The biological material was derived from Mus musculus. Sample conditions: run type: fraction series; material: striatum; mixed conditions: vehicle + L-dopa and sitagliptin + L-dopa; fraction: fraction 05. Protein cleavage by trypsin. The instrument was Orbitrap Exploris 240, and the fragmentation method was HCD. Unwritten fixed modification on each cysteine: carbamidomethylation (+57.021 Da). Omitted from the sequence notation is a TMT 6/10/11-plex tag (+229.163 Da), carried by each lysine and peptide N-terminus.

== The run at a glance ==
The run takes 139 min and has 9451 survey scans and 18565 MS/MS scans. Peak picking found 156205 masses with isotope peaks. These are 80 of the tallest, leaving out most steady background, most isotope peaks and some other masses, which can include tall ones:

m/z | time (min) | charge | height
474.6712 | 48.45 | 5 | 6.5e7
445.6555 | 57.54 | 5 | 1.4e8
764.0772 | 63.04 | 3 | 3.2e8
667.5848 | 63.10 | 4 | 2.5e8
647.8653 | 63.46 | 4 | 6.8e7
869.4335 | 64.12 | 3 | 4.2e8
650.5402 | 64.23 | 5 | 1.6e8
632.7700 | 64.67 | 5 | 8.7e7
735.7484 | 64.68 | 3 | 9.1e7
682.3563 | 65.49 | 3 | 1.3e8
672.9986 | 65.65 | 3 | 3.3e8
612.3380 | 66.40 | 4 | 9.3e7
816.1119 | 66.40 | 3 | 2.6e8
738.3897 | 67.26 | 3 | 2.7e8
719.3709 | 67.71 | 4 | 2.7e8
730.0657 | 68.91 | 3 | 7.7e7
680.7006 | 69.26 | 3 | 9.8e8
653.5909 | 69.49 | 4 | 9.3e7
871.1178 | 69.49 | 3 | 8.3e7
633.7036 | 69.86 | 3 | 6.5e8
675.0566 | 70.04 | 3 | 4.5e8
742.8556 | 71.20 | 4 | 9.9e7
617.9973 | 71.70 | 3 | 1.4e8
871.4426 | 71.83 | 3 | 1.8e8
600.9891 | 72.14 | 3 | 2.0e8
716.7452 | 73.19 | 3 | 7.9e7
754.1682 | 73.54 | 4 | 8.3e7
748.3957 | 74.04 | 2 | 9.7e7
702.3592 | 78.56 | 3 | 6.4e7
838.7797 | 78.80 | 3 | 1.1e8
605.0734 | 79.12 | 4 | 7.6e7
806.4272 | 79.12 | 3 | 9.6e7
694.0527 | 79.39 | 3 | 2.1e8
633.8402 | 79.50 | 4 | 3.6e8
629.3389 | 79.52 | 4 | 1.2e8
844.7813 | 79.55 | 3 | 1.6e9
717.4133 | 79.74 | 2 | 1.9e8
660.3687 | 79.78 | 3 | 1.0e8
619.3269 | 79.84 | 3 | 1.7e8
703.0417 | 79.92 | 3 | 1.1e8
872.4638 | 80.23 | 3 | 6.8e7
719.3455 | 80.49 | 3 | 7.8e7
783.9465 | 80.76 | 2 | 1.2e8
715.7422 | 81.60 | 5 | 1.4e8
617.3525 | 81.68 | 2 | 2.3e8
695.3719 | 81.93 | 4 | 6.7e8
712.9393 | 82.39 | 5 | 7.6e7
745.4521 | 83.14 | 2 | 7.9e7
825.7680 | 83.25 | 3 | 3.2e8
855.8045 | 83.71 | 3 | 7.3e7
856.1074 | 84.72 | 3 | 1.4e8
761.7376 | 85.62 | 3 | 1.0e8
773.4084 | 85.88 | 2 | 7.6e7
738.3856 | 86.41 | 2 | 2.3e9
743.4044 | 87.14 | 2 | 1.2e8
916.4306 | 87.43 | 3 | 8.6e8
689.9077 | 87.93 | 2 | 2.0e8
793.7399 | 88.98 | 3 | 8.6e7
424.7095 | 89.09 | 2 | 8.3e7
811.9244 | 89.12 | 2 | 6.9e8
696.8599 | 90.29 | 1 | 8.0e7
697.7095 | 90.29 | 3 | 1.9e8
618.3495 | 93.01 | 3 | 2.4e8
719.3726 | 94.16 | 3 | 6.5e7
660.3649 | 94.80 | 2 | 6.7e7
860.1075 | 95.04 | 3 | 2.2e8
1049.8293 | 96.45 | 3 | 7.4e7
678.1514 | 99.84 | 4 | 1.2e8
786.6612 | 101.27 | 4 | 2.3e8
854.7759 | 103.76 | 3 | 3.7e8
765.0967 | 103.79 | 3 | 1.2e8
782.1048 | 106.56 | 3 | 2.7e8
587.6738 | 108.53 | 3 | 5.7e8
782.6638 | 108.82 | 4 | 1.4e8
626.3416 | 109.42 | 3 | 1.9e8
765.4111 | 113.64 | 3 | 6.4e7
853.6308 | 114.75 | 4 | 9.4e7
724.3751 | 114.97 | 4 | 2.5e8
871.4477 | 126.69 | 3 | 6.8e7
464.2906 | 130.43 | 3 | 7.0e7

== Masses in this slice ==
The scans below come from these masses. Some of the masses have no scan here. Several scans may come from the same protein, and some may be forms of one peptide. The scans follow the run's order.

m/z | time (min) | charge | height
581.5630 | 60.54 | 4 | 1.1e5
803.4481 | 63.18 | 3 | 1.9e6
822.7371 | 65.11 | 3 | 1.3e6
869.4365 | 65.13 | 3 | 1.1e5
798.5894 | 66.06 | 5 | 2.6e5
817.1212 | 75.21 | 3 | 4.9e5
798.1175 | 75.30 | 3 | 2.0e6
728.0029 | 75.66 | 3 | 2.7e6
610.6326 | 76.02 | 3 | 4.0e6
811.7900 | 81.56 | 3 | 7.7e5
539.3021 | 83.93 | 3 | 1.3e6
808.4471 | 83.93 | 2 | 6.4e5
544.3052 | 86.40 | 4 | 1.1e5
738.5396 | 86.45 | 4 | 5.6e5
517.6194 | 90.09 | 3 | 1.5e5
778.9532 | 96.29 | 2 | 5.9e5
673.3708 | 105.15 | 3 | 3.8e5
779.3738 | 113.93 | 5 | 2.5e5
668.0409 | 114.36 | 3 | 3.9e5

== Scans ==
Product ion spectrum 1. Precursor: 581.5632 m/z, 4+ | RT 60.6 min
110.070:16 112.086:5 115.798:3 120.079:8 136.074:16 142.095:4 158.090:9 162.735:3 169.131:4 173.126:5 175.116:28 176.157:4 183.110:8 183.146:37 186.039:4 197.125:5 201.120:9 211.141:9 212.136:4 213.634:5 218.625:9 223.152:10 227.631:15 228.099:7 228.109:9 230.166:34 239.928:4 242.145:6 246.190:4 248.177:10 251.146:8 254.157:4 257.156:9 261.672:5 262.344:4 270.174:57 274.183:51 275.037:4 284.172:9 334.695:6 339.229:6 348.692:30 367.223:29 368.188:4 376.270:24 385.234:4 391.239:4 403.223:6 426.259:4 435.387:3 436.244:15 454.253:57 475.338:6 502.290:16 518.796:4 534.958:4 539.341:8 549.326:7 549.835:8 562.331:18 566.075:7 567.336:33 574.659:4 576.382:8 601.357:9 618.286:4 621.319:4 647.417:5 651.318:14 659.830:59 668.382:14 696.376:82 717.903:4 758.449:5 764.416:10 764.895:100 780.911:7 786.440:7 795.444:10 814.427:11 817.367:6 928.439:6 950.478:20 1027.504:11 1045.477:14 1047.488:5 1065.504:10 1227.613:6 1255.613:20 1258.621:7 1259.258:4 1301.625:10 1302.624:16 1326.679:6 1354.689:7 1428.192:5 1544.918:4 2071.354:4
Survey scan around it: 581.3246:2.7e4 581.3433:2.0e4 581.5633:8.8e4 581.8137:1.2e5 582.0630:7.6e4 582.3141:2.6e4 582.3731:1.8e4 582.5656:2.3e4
Putative peptide: HSIEVPIPRDGEYVVEVR
Conf.: very high
Could also be: nothing close
From: Contactin-1 (Cntn1, P12960)
Assigned peaks: 764.895: y13++ | 696.376: b4 | 659.830: y11++ | 454.253: b2 | 274.183: y2 | 183.146: internal PI-CO | 230.166: cleaved tag | 567.336: b3 | 348.692: b4++ | 367.223: b1 | 175.116: y1 | 950.478: y8 | 136.074: Y immonium | 502.290: y4 | 110.070: H immonium | 436.244: b2-H2O | 227.631: b2++ | 668.382: a4 | 651.318: y11-NH3++ | 814.427: y14++ | 1065.504: y9 | 764.416: y6 | 795.444: b5 | 1301.625: y11-NH3 | 601.357: y5 | 201.120: internal SI | 158.090: y1-NH3 | 211.141: internal PI | 218.625: b2-H2O++ | 257.156: y2-NH3 | 284.172: b3++ | 183.110: internal SI-H2O | 539.341: a3 | 549.326: b3-H2O | 339.229: a1 | 403.223: y3 | 197.125: internal VP | 1047.488: y9-H2O | 173.126: internal SI-CO | 112.086: R-NH3 immonium | 254.157: internal PR | 426.259: a2 | 169.131: internal VP-CO

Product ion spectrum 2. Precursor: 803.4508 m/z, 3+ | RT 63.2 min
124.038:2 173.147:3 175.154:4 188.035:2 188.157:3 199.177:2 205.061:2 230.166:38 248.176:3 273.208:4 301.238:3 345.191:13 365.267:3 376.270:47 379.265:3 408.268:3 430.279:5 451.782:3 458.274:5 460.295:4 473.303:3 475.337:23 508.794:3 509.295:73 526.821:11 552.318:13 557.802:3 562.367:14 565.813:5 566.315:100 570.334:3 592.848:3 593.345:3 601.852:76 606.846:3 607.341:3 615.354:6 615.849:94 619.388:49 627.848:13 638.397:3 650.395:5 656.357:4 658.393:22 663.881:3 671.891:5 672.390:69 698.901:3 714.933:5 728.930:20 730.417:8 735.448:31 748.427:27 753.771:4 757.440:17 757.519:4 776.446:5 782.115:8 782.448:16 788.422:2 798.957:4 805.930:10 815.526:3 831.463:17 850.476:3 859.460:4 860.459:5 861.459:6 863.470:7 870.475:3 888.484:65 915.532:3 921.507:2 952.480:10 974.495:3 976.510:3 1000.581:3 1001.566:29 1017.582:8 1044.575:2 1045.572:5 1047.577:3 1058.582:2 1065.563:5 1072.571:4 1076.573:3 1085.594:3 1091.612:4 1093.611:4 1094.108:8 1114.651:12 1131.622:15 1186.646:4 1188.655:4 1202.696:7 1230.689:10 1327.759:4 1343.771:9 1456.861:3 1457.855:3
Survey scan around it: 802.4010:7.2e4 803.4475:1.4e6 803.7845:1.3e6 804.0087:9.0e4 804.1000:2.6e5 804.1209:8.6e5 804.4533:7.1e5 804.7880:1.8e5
Putative peptide: DIKSDNVLLGM[Oxidation]EGSVK
Conf.: very high
Could also be: nothing close
From: Serine/threonine-protein kinase PAK 2 (Pak2, Q8CIN4)
Assigned peaks: 566.315: b6++ | 615.849: b7++ | 509.295: b5++ | 672.390: b8++ | 888.484: y7-CH4SO | 619.388: y4 | 376.270: y1 | 230.166: cleaved tag | 1001.566: y8-CH4SO | 748.427: y5 | 475.337: y2 | 728.930: b9++ | 831.463: y6-CH4SO | 757.440: b10++ | 782.448: precursor-CH4SO+++ isotope | 1131.622: b6 | 562.367: y3 | 345.191: b1 | 1114.651: y9-CH4SO | 1230.689: b7 | 952.480: y7 | 1343.771: b8 | 1017.582: b5 | 782.115: precursor-CH4SO+++ | 730.417: y5-H2O | 1202.696: a7 | 430.279: a2 | 1065.563: y8 | 458.274: b2 | 1327.759: y11-CH4SO | 408.268: b3++ | 815.526: b3 | 663.881: b8-NH3++ | 1457.855: b9 isotope | 607.341: b7-NH3++ | 606.846: b7-H2O++ | 557.802: b6-NH3++ | 451.782: b4++ | 1456.861: b9 | 205.061: internal GM[Oxidation]

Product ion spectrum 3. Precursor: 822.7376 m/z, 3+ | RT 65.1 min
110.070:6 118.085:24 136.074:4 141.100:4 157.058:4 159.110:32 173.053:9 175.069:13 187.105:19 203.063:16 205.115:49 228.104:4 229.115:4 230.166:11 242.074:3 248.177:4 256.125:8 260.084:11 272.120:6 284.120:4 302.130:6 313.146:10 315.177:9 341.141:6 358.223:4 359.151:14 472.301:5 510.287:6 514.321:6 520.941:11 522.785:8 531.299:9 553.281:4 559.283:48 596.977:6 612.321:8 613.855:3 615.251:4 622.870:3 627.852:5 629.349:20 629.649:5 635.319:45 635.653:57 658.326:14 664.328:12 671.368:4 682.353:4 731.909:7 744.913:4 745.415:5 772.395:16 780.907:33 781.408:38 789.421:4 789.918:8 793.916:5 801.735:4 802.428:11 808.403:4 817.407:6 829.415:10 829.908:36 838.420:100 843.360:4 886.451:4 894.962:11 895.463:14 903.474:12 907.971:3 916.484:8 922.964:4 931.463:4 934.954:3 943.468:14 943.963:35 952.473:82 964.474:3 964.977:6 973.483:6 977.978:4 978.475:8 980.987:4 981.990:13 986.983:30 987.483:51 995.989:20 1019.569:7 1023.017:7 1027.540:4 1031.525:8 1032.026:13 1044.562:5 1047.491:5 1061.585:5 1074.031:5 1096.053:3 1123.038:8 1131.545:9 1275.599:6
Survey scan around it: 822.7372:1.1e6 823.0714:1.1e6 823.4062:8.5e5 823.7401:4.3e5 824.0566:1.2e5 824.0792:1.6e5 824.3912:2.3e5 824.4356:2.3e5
Putative peptide: QRDLYRPLSSDDLDSVGDSV
Conf.: very high
Could also be: nothing close
From: Isoform 2 of Serine/threonine-protein kinase DCLK1 (Dclk1, Q9JLM8-2)
Assigned peaks: 838.420: b12++ | 952.473: b14++ | 987.483: b15-NH3++ | 205.115: y2 | 781.408: b11++ isotope | 829.908: b12-NH3++ | 943.963: b14-NH3++ | 780.907: b11++ | 986.983: b15-H2O++ | 118.085: y1 | 629.349: b3 | 995.989: b15++ | 187.105: y2-H2O | 203.063: internal SD | 772.395: b11-NH3++ | 943.468: b14-H2O++ | 359.151: y4-H2O | 895.463: b13++ isotope | 175.069: internal SS | 260.084: internal GDS | 894.962: b13++ | 230.166: cleaved tag | 829.415: b12-H2O++ | 531.299: b6++ | 1131.545: b18++ | 173.053: internal GD | 315.177: b3++ | 612.321: b3-NH3 | 1123.038: b18-NH3++ | 522.785: b6-NH3++ | 514.321: b2 | 302.130: y3-H2O | 272.120: internal VGD | 1044.562: b6-NH3 | 1074.031: b17++ | 1061.585: b6 | 627.852: b8-NH3++ | 886.451: b13-NH3++ | 136.074: Y immonium | 358.223: b1 | 671.368: b9-NH3++ | 157.058: internal SS-H2O | 229.115: internal DL | 615.251: internal PLSSDD | 242.074: internal GDS-H2O

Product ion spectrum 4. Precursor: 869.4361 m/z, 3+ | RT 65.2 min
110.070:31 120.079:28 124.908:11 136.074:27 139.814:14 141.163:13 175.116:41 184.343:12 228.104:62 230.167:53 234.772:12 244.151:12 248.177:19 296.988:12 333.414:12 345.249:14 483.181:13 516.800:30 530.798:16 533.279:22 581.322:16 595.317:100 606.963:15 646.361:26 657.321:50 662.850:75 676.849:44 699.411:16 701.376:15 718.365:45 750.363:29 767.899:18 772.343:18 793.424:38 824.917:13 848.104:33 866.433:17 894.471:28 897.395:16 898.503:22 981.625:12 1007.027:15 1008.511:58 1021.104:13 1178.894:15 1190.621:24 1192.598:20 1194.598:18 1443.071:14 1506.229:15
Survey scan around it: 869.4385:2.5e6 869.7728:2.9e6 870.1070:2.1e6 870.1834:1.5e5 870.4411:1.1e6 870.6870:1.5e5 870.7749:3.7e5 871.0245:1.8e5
Putative peptide: TKNEEEYM[Oxidation]VNTFIVMQR
Conf.: very high
Could also be: nothing close
From: PH domain leucine-rich repeat-containing protein phosphatase 1 (Phlpp1, Q8CHE4)
Assigned peaks: 595.317: b6++ | 1008.511: y8 | 230.167: cleaved tag | 676.849: b7++ | 175.116: y1 | 793.424: y6 | 848.104: precursor-CH4SO+++ | 750.363: b8++ | 120.079: F immonium | 894.471: y7 | 136.074: Y immonium | 646.361: y5 | 1190.621: y10-CH4SO | 533.279: y4 | 530.798: b5++

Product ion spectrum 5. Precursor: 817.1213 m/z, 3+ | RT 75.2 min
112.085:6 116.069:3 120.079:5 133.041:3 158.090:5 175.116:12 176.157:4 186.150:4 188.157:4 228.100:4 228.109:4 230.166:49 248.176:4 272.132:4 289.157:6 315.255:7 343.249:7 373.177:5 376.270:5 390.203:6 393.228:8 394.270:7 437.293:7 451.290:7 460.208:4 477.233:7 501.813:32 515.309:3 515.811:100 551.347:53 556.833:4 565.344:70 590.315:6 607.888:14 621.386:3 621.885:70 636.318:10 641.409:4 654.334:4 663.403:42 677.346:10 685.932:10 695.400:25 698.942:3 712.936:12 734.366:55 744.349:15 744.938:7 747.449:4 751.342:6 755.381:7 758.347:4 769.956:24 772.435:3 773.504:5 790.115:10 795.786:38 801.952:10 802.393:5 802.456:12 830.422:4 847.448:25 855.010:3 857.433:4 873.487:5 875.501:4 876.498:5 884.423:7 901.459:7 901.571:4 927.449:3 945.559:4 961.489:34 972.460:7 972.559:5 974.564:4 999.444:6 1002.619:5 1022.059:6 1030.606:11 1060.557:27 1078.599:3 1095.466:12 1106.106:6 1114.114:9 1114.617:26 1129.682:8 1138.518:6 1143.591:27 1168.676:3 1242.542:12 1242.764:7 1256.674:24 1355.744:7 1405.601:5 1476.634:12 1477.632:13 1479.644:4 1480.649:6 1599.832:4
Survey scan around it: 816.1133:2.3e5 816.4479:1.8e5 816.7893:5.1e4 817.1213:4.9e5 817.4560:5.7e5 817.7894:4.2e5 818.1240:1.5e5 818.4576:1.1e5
Putative peptide: LSKNEVLM[Oxidation]VNIGSLSTGGR
Conf.: very high
Could also be: nothing close
From: Eukaryotic translation initiation factor 2 subunit 3, X-linked (Eif2s3x, Q9Z0N1) (or a close relative)
Assigned peaks: 515.811: b5++ | 565.344: b6++ | 621.885: b7++ | 734.366: y8 | 230.166: cleaved tag | 795.786: precursor-CH4SO+++ | 961.489: y10 | 1060.557: y11 | 1143.591: y12-CH4SO | 695.400: b8++ | 847.448: y9 | 1256.674: y13-CH4SO | 802.456: b10++ isotope | 175.116: y1 | 1030.606: b5 | 677.346: y7 | 801.952: b10++ | 1129.682: b6 | 477.233: y5 | 451.290: b4++ | 1355.744: y14-CH4SO | 744.938: b9++ | 315.255: a1 | 394.270: b3++ | 343.249: b1 | 1242.764: b7 | 1022.059: b15-NH3++ | 390.203: y4 | 112.085: R-NH3 immonium | 590.315: y6 | 289.157: y3 | 158.090: y1-NH3 | 1002.619: a5 | 373.177: y4-NH3 | 830.422: y9-NH3 | 272.132: y3-NH3 | 460.208: y5-NH3 | 556.833: b6-NH3++ | 901.571: b4

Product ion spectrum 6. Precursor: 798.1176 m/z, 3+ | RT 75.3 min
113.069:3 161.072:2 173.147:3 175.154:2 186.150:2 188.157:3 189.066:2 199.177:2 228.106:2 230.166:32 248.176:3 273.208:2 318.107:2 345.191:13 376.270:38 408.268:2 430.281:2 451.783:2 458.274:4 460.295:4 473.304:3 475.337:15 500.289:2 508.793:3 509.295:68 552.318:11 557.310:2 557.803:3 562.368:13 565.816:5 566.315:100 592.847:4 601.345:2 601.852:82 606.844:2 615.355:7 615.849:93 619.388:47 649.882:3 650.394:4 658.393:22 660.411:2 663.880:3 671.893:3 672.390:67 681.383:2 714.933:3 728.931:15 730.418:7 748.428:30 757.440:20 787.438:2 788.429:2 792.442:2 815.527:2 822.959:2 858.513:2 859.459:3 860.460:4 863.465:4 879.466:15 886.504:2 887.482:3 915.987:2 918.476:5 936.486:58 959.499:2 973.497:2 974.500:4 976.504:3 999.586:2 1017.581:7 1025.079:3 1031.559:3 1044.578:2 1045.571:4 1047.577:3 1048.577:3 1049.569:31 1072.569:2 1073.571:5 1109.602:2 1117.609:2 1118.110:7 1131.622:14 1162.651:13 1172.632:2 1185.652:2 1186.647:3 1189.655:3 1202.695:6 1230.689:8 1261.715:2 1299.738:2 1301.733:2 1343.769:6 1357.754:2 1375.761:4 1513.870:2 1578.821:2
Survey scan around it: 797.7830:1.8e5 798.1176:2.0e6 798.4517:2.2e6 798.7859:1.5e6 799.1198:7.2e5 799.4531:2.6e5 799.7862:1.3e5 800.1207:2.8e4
Relative to scan 2, this peptide measures about 16.00 Da lighter. Shared peaks include that scan's b8++, b9++, b10++, y1, y2, y3, y4 and y5. Moved by the same mass: that scan's y7 to 936.486, y8 to 1049.569.
Putative peptide: DIKSDNVLLGMEGSVK
Conf.: very high
Could also be: nothing close
From: Serine/threonine-protein kinase PAK 2 (Pak2, Q8CIN4)
Assigned peaks: 566.315: b6++ | 615.849: b7++ | 509.295: b5++ | 672.390: b8++ | 936.486: y7 | 619.388: y4 | 376.270: y1 | 230.166: cleaved tag | 1049.569: y8 | 748.428: y5 | 757.440: b10++ | 475.337: y2 | 879.466: y6 | 728.931: b9++ | 1131.622: b6 | 345.191: b1 | 562.368: y3 | 1162.651: y9 | 1230.689: b7 | 1017.581: b5 | 730.418: y5-H2O | 1202.695: a7 | 1343.769: b8 | 918.476: y7-H2O | 458.274: b2 | 1375.761: y11 | 557.803: b6-NH3++ | 887.482: b12++ | 663.880: b8-NH3++ | 1031.559: y8-H2O | 430.281: a2 | 792.442: precursor-NH3+++ | 815.527: b3 | 606.844: b7-H2O++ | 318.107: internal GME | 557.310: b6-H2O++ | 1513.870: b10 | 915.987: b13++ | 451.783: b4++ | 822.959: b11++ | 189.066: internal GM | 1357.754: y11-H2O | 1261.715: y10 | 500.289: b5-H2O++ | 161.072: internal GM-CO | 959.499: b14++ | 408.268: b3++

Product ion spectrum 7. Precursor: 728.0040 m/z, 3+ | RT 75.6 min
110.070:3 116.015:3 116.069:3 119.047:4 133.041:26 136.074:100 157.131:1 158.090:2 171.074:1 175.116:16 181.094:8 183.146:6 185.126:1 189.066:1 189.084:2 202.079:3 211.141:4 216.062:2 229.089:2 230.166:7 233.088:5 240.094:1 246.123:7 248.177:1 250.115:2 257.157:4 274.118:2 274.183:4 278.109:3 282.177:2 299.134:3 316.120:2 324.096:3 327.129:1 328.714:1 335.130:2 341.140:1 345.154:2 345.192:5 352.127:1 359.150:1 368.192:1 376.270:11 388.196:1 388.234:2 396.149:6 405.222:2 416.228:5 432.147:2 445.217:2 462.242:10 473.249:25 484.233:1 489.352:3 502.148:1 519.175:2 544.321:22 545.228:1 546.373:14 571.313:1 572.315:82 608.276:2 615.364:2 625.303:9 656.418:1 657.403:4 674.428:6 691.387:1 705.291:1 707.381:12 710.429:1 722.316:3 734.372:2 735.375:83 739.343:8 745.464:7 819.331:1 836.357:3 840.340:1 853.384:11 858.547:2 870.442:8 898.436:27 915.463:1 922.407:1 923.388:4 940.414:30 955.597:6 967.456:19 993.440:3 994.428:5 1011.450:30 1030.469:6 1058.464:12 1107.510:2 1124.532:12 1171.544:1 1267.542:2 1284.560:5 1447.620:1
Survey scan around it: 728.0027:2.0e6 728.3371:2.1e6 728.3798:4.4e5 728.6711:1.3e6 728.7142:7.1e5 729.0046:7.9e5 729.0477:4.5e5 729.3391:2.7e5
Putative peptide: DAGVYYCLASNNYGMVR
Conf.: very high
Could also be: nothing close
From: Contactin-1 (Cntn1, P12960)
Assigned peaks: 136.074: Y immonium | 735.375: b5 | 572.315: b4 | 940.414: y8 | 1011.450: y9 | 898.436: b6 | 133.041: C(cam) immonium | 473.249: b3 | 544.321: a4 | 175.116: y1 | 1124.532: y10 | 1058.464: b7 | 707.381: a5 | 853.384: y7 | 462.242: y4 | 625.303: y5 | 870.442: a6 | 739.343: y6 | 230.166: cleaved tag | 246.123: internal CL-CO | 1030.469: a7 | 994.428: y9-NH3 | 1284.560: y11 | 416.228: b2 | 345.192: b1 | 274.183: y2 | 923.388: y8-NH3 | 257.157: y2-NH3 | 836.357: y7-NH3 | 278.109: internal NY | 993.440: y9-H2O | 202.079: internal SN | 722.316: y6-NH3 | 299.134: internal YY-CO | 324.096: internal YC | 158.090: y1-NH3 | 1107.510: y10-NH3 | 274.118: internal CL | 229.089: internal NN | 608.276: y5-NH3 | 316.120: internal SNN | 345.154: internal CLA | 335.130: internal NYG | 250.115: internal NY-CO | 405.222: y3 | 388.234: a2 | 1267.542: y11-NH3 | 445.217: y4-NH3 | 1171.544: b8 | 352.127: internal YGM | 185.126: internal LA | 388.196: y3-NH3 | 922.407: y8-H2O | 189.066: internal GM | 327.129: internal YY | 1447.620: y12 | 157.131: internal LA-CO

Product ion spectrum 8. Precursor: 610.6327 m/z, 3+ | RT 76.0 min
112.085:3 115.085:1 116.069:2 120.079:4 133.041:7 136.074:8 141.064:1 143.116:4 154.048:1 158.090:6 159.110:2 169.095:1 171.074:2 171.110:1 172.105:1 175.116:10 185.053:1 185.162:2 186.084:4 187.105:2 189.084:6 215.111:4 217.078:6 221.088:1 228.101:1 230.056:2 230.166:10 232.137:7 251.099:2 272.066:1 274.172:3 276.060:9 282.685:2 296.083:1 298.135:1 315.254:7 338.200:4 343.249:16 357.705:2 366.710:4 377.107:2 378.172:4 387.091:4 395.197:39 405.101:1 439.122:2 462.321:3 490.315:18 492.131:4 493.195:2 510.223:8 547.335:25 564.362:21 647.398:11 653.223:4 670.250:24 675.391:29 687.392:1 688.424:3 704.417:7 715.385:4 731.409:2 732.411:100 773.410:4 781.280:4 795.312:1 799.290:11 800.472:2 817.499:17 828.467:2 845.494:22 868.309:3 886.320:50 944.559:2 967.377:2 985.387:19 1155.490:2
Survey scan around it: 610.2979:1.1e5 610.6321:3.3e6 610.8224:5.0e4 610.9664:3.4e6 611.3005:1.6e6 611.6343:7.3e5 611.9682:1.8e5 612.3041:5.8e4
Putative peptide: LFGQGLVSECDYGR
Conf.: very high
Could also be: nothing close
From: Cholesterol 24-hydroxylase (Cyp46a1, Q9WVK8)
Assigned peaks: 732.411: b5 | 886.320: y7 | 395.197: y3 | 675.391: b4 | 547.335: b3 | 670.250: y5 | 845.494: b6 | 985.387: y8 | 490.315: b2 | 817.499: a6 | 343.249: b1 | 647.398: a4 | 799.290: y6 | 175.116: y1 | 230.166: cleaved tag | 276.060: internal CD | 510.223: y4 | 136.074: Y immonium | 704.417: a5 | 232.137: y2 | 133.041: C(cam) immonium | 315.254: a1 | 189.084: internal SE-CO | 158.090: y1-NH3 | 217.078: internal SE | 492.131: internal SECD | 120.079: F immonium | 781.280: y6-H2O | 387.091: internal ECD-H2O | 378.172: y3-NH3 | 186.084: internal GQ | 215.111: y2-NH3 | 143.116: internal GL-CO | 653.223: y5-NH3 | 715.385: b5-NH3 | 112.085: R-NH3 immonium | 868.309: y7-H2O | 462.321: a2 | 187.105: internal VS | 439.122: internal CDY | 967.377: y8-H2O | 828.467: b6-NH3 | 159.110: internal VS-CO | 1155.490: y10 | 944.559: b7 | 493.195: y4-NH3 | 377.107: internal SEC | 405.101: internal ECD | 221.088: internal YG | 169.095: internal VS-H2O | 171.110: internal GL

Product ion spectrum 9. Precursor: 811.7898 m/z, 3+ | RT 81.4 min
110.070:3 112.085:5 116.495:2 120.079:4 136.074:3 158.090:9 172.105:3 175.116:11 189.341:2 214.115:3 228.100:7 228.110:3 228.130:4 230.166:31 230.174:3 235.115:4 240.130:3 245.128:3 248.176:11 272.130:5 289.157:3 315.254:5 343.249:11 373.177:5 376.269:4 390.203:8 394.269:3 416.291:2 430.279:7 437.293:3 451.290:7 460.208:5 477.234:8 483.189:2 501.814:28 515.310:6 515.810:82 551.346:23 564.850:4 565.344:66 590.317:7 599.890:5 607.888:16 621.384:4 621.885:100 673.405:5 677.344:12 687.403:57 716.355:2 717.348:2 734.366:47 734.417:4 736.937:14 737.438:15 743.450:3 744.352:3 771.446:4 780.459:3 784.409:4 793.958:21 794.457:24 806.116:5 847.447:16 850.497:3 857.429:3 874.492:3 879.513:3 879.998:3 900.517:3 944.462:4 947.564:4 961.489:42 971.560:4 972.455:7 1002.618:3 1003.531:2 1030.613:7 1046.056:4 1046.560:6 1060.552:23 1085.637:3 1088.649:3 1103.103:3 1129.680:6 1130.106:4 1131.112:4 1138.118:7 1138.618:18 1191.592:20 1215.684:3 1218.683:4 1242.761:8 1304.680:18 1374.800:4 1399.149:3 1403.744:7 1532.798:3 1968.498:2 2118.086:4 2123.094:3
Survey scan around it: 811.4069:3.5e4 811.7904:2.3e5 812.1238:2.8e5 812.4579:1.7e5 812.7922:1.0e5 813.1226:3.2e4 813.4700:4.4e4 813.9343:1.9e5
Compared with scan 5, the neutral mass is about 15.99 Da lighter. Shared peaks include scan 5's y4, y5, y6, y7, y8, y9, y10 and y11. Moved by the same mass, divided by the ion's charge: that scan's b8++ to 687.403, b9++ to 736.937, b10++ to 793.958.
Putative peptide: LSKNEVLMVNIGSLSTGGR
Conf.: very high
Could also be: nothing close
From: Eukaryotic translation initiation factor 2 subunit 3, X-linked (Eif2s3x, Q9Z0N1) (or a close relative)
Assigned peaks: 621.885: b7++ | 515.810: b5++ | 565.344: b6++ | 687.403: b8++ | 734.366: y8 | 961.489: y10 | 230.166: cleaved tag | 794.457: b10++ isotope | 1060.552: y11 | 793.958: b10++ | 1191.592: y12 | 1304.680: y13 | 847.447: y9 | 737.438: b9++ isotope | 736.937: b9++ | 677.344: y7 | 343.249: b1 | 175.116: y1 | 158.090: y1-NH3 | 477.234: y5 | 390.203: y4 | 1242.761: b7 | 1403.744: y14 | 451.290: b4++ | 1030.613: b5 | 590.317: y6 | 430.279: b2 | 1046.560: y18++ isotope | 1129.680: b6 | 460.208: y5-NH3 | 806.116: precursor-NH3+++ | 373.177: y4-NH3 | 112.085: R-NH3 immonium | 272.130: y3-NH3 | 315.254: a1 | 944.462: y10-NH3 | 1046.056: y18++ | 228.130: internal NI | 289.157: y3 | 1532.798: y15 | 1002.618: a5 | 394.269: b3++ | 850.497: b11++ | 214.115: internal VN | 245.128: internal LM | 716.355: y8-H2O

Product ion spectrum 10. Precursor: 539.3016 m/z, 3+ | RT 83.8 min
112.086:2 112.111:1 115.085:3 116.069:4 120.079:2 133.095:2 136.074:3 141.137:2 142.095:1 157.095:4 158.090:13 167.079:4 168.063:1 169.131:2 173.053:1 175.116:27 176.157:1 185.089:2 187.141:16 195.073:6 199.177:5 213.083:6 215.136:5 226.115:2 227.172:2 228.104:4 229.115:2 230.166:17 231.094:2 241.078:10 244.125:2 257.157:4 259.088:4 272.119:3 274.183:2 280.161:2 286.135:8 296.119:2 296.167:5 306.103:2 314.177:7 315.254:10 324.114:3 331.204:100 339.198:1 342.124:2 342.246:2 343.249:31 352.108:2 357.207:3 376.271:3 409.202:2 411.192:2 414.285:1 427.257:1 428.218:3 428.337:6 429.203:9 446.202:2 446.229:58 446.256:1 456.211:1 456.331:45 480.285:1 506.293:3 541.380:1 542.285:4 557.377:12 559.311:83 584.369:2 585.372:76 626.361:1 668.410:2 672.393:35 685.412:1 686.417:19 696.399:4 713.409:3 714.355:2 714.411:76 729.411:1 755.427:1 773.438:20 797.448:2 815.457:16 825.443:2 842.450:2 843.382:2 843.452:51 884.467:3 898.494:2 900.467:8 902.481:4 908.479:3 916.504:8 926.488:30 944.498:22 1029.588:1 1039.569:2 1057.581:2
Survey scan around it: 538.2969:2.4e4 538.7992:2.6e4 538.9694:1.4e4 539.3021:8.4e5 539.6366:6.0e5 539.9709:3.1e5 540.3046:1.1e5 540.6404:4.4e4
Putative peptide: LLEEETLIDGVR
Conf.: very high
Could also be: nothing close
From: Cholesterol 24-hydroxylase (Cyp46a1, Q9WVK8)
Assigned peaks: 331.204: y3 | 559.311: y5 | 585.372: b3 | 714.411: b4 | 446.229: y4 | 843.452: b5 | 456.331: b2 | 672.393: y6 | 343.249: b1 | 926.488: b6-H2O | 175.116: y1 | 944.498: b6 | 773.438: y7 | 686.417: a4 | 230.166: cleaved tag | 187.141: internal TL-CO | 815.457: a5 | 158.090: y1-NH3 | 557.377: a3 | 241.078: internal EE-H2O | 315.254: a1 | 429.203: y4-NH3 | 916.504: a6 | 286.135: internal IDG | 314.177: y3-NH3 | 213.083: internal ET-H2O | 428.337: a2 | 199.177: internal LI-CO | 215.136: internal TL | 157.095: internal GV | 257.157: y2-NH3 | 542.285: y5-NH3 | 696.399: b4-H2O | 259.088: internal EE | 902.481: y8 | 884.467: y8-H2O | 428.218: y4-H2O | 272.119: internal DGV | 231.094: internal ET | 280.161: y5++ | 112.086: R-NH3 immonium | 825.443: b5-H2O | 1057.581: b7 | 274.183: y2 | 1039.569: b7-H2O | 227.172: internal LI | 229.115: internal ID | 755.427: y7-H2O | 173.053: internal DG | 1029.588: a7

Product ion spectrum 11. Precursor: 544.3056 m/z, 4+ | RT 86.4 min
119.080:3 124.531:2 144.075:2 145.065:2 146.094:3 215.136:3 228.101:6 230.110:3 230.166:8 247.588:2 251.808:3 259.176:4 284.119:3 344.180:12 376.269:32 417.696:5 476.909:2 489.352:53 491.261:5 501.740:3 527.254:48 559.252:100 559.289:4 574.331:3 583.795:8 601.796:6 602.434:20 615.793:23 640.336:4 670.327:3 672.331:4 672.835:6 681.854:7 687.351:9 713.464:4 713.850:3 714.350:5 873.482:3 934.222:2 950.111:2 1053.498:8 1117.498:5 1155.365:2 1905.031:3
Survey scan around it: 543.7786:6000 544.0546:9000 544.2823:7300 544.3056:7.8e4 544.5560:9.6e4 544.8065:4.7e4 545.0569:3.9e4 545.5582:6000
Putative peptide: RGEDM[Oxidation]PADILTQILK
Conf.: very high
Could also be: nothing close
From: Cholesterol 24-hydroxylase (Cyp46a1, Q9WVK8)
Assigned peaks: 559.252: b8++ | 489.352: y2 | 376.269: y1 | 615.793: b9++ | 602.434: y3 | 344.180: b4++ | 687.351: b4 | 1053.498: b8-CH4SO | 230.166: cleaved tag | 672.835: b10++ isotope | 714.350: b11-NH3++ | 417.696: b5++ | 1117.498: b8 | 713.464: y4-NH3 | 672.331: b10++ | 501.740: b7++ | 230.110: internal TQ | 713.850: b11-H2O++ | 215.136: internal LT | 284.119: internal PAD | 670.327: b4-NH3

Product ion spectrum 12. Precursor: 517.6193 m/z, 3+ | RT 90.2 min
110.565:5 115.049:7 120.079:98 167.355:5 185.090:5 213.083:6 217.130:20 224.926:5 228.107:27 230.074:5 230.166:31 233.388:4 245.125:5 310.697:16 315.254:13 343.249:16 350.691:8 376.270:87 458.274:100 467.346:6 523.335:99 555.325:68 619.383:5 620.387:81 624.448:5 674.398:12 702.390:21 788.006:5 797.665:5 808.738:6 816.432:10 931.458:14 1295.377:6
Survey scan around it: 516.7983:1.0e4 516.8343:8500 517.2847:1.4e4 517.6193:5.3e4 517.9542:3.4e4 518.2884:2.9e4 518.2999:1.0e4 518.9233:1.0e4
Putative peptide: IDPFGGDPFK
Conf.: very high
Could also be: nothing close
From: Epidermal growth factor receptor substrate 15 (Eps15, P42567)
Assigned peaks: 458.274: b2 | 523.335: y2 | 120.079: F immonium | 376.270: y1 | 620.387: y3 | 555.325: b3 | 230.166: cleaved tag | 702.390: b4 | 217.130: internal PF-CO | 343.249: b1 | 310.697: y3++ | 931.458: b7 | 315.254: a1 | 674.398: a4 | 816.432: b6 | 115.049: internal GG | 213.083: internal DP | 230.074: internal GGD | 185.090: internal DP-CO | 245.125: internal PF

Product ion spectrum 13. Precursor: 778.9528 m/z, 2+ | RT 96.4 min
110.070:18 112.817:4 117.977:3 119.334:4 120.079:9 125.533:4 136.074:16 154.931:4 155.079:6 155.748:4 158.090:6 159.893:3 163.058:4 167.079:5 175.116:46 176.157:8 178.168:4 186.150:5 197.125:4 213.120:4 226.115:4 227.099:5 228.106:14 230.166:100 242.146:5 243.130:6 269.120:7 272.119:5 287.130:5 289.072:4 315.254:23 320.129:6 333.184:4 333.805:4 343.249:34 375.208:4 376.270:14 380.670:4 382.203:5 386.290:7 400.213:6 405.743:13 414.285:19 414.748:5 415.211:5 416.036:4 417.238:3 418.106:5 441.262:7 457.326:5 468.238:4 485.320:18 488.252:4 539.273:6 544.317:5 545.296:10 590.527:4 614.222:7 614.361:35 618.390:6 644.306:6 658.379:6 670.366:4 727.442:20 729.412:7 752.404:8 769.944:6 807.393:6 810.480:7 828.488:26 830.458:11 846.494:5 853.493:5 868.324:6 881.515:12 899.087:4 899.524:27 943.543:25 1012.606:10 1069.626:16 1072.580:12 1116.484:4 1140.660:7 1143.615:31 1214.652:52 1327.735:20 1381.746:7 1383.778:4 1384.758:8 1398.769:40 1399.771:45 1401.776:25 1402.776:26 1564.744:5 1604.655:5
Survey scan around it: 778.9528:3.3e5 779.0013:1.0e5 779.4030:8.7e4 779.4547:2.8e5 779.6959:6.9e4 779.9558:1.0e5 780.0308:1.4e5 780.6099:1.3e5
Putative peptide: LAAELTALGALER
Conf.: very high
Could also be: nothing close
From: Family with sequence similarity 98, member C (Fam98c, E9PYD1)
Assigned peaks: 230.166: cleaved tag | 1214.652: y12 | 175.116: y1 | 614.361: b4 | 343.249: b1 | 1143.615: y11 | 899.524: b7 | 828.488: b6 | 943.543: y9 | 315.254: a1 | 727.442: b5 | 414.285: b2 | 485.320: b3 | 1069.626: b9 | 1072.580: y10 | 881.515: b7-H2O | 830.458: y8 | 1012.606: b8 | 545.296: y5 | 810.480: b6-H2O | 386.290: a2 | 1140.660: b10 | 729.412: y7 | 658.379: y6 | 769.944: precursor-H2O++ | 400.213: y3-NH3 | 158.090: y1-NH3 | 243.130: internal EL | 287.130: y2-NH3 | 242.146: internal ALG | 457.326: a3 | 272.119: internal AAE | 415.211: internal AELT | 417.238: y3

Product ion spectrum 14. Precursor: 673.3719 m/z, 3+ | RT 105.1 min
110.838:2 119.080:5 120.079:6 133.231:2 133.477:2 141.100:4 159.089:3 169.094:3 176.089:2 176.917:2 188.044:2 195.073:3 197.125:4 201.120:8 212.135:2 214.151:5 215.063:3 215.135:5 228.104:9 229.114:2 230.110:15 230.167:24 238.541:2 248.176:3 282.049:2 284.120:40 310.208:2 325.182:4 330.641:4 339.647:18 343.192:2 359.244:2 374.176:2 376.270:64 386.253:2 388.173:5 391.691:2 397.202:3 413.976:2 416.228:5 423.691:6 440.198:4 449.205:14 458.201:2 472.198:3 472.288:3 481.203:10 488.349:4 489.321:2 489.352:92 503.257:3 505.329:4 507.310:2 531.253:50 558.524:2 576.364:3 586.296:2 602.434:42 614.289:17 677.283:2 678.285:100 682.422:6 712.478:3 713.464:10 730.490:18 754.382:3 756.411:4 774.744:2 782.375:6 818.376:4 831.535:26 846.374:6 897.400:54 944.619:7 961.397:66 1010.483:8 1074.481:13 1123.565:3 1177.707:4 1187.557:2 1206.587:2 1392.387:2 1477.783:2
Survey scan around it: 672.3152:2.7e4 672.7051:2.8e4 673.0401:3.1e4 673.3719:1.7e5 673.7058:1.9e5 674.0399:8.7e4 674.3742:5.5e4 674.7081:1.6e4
Against scan 11, the neutral mass is about 156.10 Da lighter. The peaks in common include scan 11's y1, y2 and y3. Shifted by that mass: that scan's b4 to 531.253 (b3 here), b8 to 961.397 (b7 here).
Putative peptide: GEDM[Oxidation]PADILTQILK
Conf.: very high
Could also be: nothing close
From: Cholesterol 24-hydroxylase (Cyp46a1, Q9WVK8)
Assigned peaks: 678.285: b4 | 489.352: y2 | 961.397: b7 | 376.270: y1 | 897.400: b7-CH4SO | 531.253: b3 | 602.434: y3 | 284.120: internal PAD | 831.535: y5 | 230.167: cleaved tag | 730.490: y4 | 614.289: b4-CH4SO | 230.110: internal TQ | 1074.481: b8 | 713.464: y4-NH3 | 1010.483: b8-CH4SO | 201.120: internal DI-CO | 944.619: y6 | 782.375: b6-CH4SO | 846.374: b6 | 215.135: internal LT | 416.228: b2 | 197.125: internal LT-H2O | 141.100: internal PA-CO | 325.182: internal LTQ-H2O | 818.376: a6 | 169.094: internal PA | 712.478: y4-H2O | 1123.565: b9-CH4SO | 503.257: a3 | 397.202: internal PADI | 343.192: internal LTQ | 1187.557: b9 | 359.244: y1-NH3 | 229.114: internal DI

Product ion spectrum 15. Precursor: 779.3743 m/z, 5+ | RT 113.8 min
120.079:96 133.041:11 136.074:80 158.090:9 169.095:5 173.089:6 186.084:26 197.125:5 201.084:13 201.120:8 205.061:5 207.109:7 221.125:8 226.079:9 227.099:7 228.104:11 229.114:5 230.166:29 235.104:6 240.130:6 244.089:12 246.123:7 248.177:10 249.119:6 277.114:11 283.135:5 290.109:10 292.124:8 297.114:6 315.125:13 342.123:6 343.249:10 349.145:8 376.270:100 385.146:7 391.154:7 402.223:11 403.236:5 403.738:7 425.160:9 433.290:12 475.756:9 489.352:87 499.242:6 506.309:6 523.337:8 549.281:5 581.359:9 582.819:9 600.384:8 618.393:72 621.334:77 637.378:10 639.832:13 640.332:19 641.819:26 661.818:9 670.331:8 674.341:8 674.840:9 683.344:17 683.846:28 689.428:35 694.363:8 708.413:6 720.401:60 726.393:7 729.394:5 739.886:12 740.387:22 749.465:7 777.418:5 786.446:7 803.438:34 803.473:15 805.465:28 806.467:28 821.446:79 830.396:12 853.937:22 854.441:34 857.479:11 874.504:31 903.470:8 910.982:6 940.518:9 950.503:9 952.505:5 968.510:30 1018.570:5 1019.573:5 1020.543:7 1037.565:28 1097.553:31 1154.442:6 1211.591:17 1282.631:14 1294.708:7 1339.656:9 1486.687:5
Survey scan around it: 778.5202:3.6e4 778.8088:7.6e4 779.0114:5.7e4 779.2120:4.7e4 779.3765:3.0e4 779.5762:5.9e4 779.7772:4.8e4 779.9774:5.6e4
Putative peptide: LYDVTFENAGM[Oxidation]YQCIAENAYGSIYANAELK
Conf.: very high
Could also be: nothing close
From: Contactin-1 (Cntn1, P12960)
Assigned peaks: 376.270: y1 | 120.079: F immonium | 489.352: y2 | 136.074: Y immonium | 821.446: b5 | 621.334: b3 | 618.393: y3 | 720.401: b4 | 689.428: y4 | 803.438: b5-H2O | 1097.553: b7 | 874.504: y6 | 968.510: b6 | 230.166: cleaved tag | 1037.565: y7 | 186.084: internal NA | 1211.591: b8 | 803.473: y5 | 1282.631: b9 | 315.125: internal ENA | 201.084: internal AE | 244.089: internal EN | 133.041: C(cam) immonium | 277.114: internal FE | 857.479: y6-NH3 | 343.249: b1 | 1339.656: b10 | 950.503: b6-H2O | 226.079: internal EN-H2O | 940.518: a6 | 158.090: internal NA-CO | 600.384: y3-H2O | 221.125: internal TF-CO | 349.145: internal NAY | 201.120: internal VT | 292.124: internal YQ | 207.109: internal AY-CO | 391.154: internal FEN | 1294.708: y10 | 1020.543: y7-NH3 | 786.446: y5-NH3 | 249.119: internal TF | 297.114: internal ENA-H2O | 173.089: internal AE-CO | 235.104: internal AY | 506.309: b2 | 205.061: internal GM[Oxidation] | 1486.687: b11

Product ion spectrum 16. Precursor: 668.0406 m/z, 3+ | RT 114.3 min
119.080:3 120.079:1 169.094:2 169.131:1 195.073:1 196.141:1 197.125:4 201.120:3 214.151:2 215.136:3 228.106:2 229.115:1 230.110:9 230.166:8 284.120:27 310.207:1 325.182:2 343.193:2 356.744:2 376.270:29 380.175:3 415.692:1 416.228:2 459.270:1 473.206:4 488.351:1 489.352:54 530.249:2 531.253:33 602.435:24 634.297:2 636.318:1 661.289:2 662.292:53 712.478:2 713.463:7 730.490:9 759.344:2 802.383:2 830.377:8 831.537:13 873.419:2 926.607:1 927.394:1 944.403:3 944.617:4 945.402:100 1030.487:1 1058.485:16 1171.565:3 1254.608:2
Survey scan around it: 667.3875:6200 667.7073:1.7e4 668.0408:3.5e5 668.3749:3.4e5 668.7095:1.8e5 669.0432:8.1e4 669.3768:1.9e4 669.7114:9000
Compared with scan 14, this peptide measures about 15.99 Da lighter. The peaks in common include scan 14's b2, b3, y1, y2, y3, y4, y5 and y6. Shifted by that mass: scan 14's b4 to 662.292, b6 to 830.377, b7 to 945.402, b8 to 1058.485, b9 to 1171.565.
Putative peptide: GEDMPADILTQILK
Conf.: very high
Could also be: nothing close
From: Cholesterol 24-hydroxylase (Cyp46a1, Q9WVK8)
Assigned peaks: 945.402: b7 | 489.352: y2 | 662.292: b4 | 531.253: b3 | 376.270: y1 | 284.120: internal PAD | 602.435: y3 | 1058.485: b8 | 831.537: y5 | 730.490: y4 | 230.110: internal TQ | 230.166: cleaved tag | 830.377: b6 | 713.463: y4-NH3 | 197.125: internal LT-H2O | 944.617: y6 | 1171.565: b9 | 215.136: internal LT | 201.120: internal DI-CO | 343.193: internal LTQ | 325.182: internal LTQ-H2O | 416.228: b2 | 634.297: a4 | 712.478: y4-H2O | 1254.608: b10-H2O | 169.094: internal PA | 802.383: a6 | 759.344: b5 | 926.607: y6-H2O | 1030.487: a8 | 229.115: internal DI | 927.394: b7-H2O

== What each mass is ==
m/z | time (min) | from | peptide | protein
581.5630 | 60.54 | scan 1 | HSIEVPIPRDGEYVVEVR | Cntn1
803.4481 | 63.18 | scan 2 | DIKSDNVLLGM[Oxidation]EGSVK | Pak2
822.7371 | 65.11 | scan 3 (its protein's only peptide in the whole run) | QRDLYRPLSSDDLDSVGDSV | Dclk1 (rests on one peptide)
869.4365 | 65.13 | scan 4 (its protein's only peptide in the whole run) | TKNEEEYM[Oxidation]VNTFIVMQR | Phlpp1 (rests on one peptide)
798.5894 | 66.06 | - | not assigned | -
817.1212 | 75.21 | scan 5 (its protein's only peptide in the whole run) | LSKNEVLM[Oxidation]VNIGSLSTGGR | Eif2s3x (or a close relative) (rests on one peptide)
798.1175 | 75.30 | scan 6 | DIKSDNVLLGMEGSVK | Pak2
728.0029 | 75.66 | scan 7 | DAGVYYCLASNNYGMVR | Cntn1
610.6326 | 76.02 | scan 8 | LFGQGLVSECDYGR | Cyp46a1
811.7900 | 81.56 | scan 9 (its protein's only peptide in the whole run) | LSKNEVLMVNIGSLSTGGR | Eif2s3x (or a close relative) (rests on one peptide)
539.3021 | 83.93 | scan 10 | LLEEETLIDGVR | Cyp46a1
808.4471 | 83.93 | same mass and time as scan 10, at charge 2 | LLEEETLIDGVR | Cyp46a1
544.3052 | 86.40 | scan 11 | RGEDM[Oxidation]PADILTQILK | Cyp46a1
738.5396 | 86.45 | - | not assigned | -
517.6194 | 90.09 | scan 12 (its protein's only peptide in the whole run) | IDPFGGDPFK | Eps15 (rests on one peptide)
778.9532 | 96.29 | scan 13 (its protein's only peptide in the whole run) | LAAELTALGALER | Fam98c (rests on one peptide)
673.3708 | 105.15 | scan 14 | GEDM[Oxidation]PADILTQILK | Cyp46a1
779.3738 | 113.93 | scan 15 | LYDVTFENAGM[Oxidation]YQCIAENAYGSIYANAELK | Cntn1
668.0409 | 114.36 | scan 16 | GEDMPADILTQILK | Cyp46a1

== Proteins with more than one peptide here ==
- Scans 1, 7 and 15: 3 peptides of Contactin-1 (Cntn1, P12960). These scans cover residues 108-124, 378-407 and 962-979 of its 1020 residues.
- Scans 8, 10, 11, 14 and 16: 4 peptides of Cholesterol 24-hydroxylase (Cyp46a1, Q9WVK8). These scans cover residues 120-133, 267-281 and 373-384 of its 500 residues.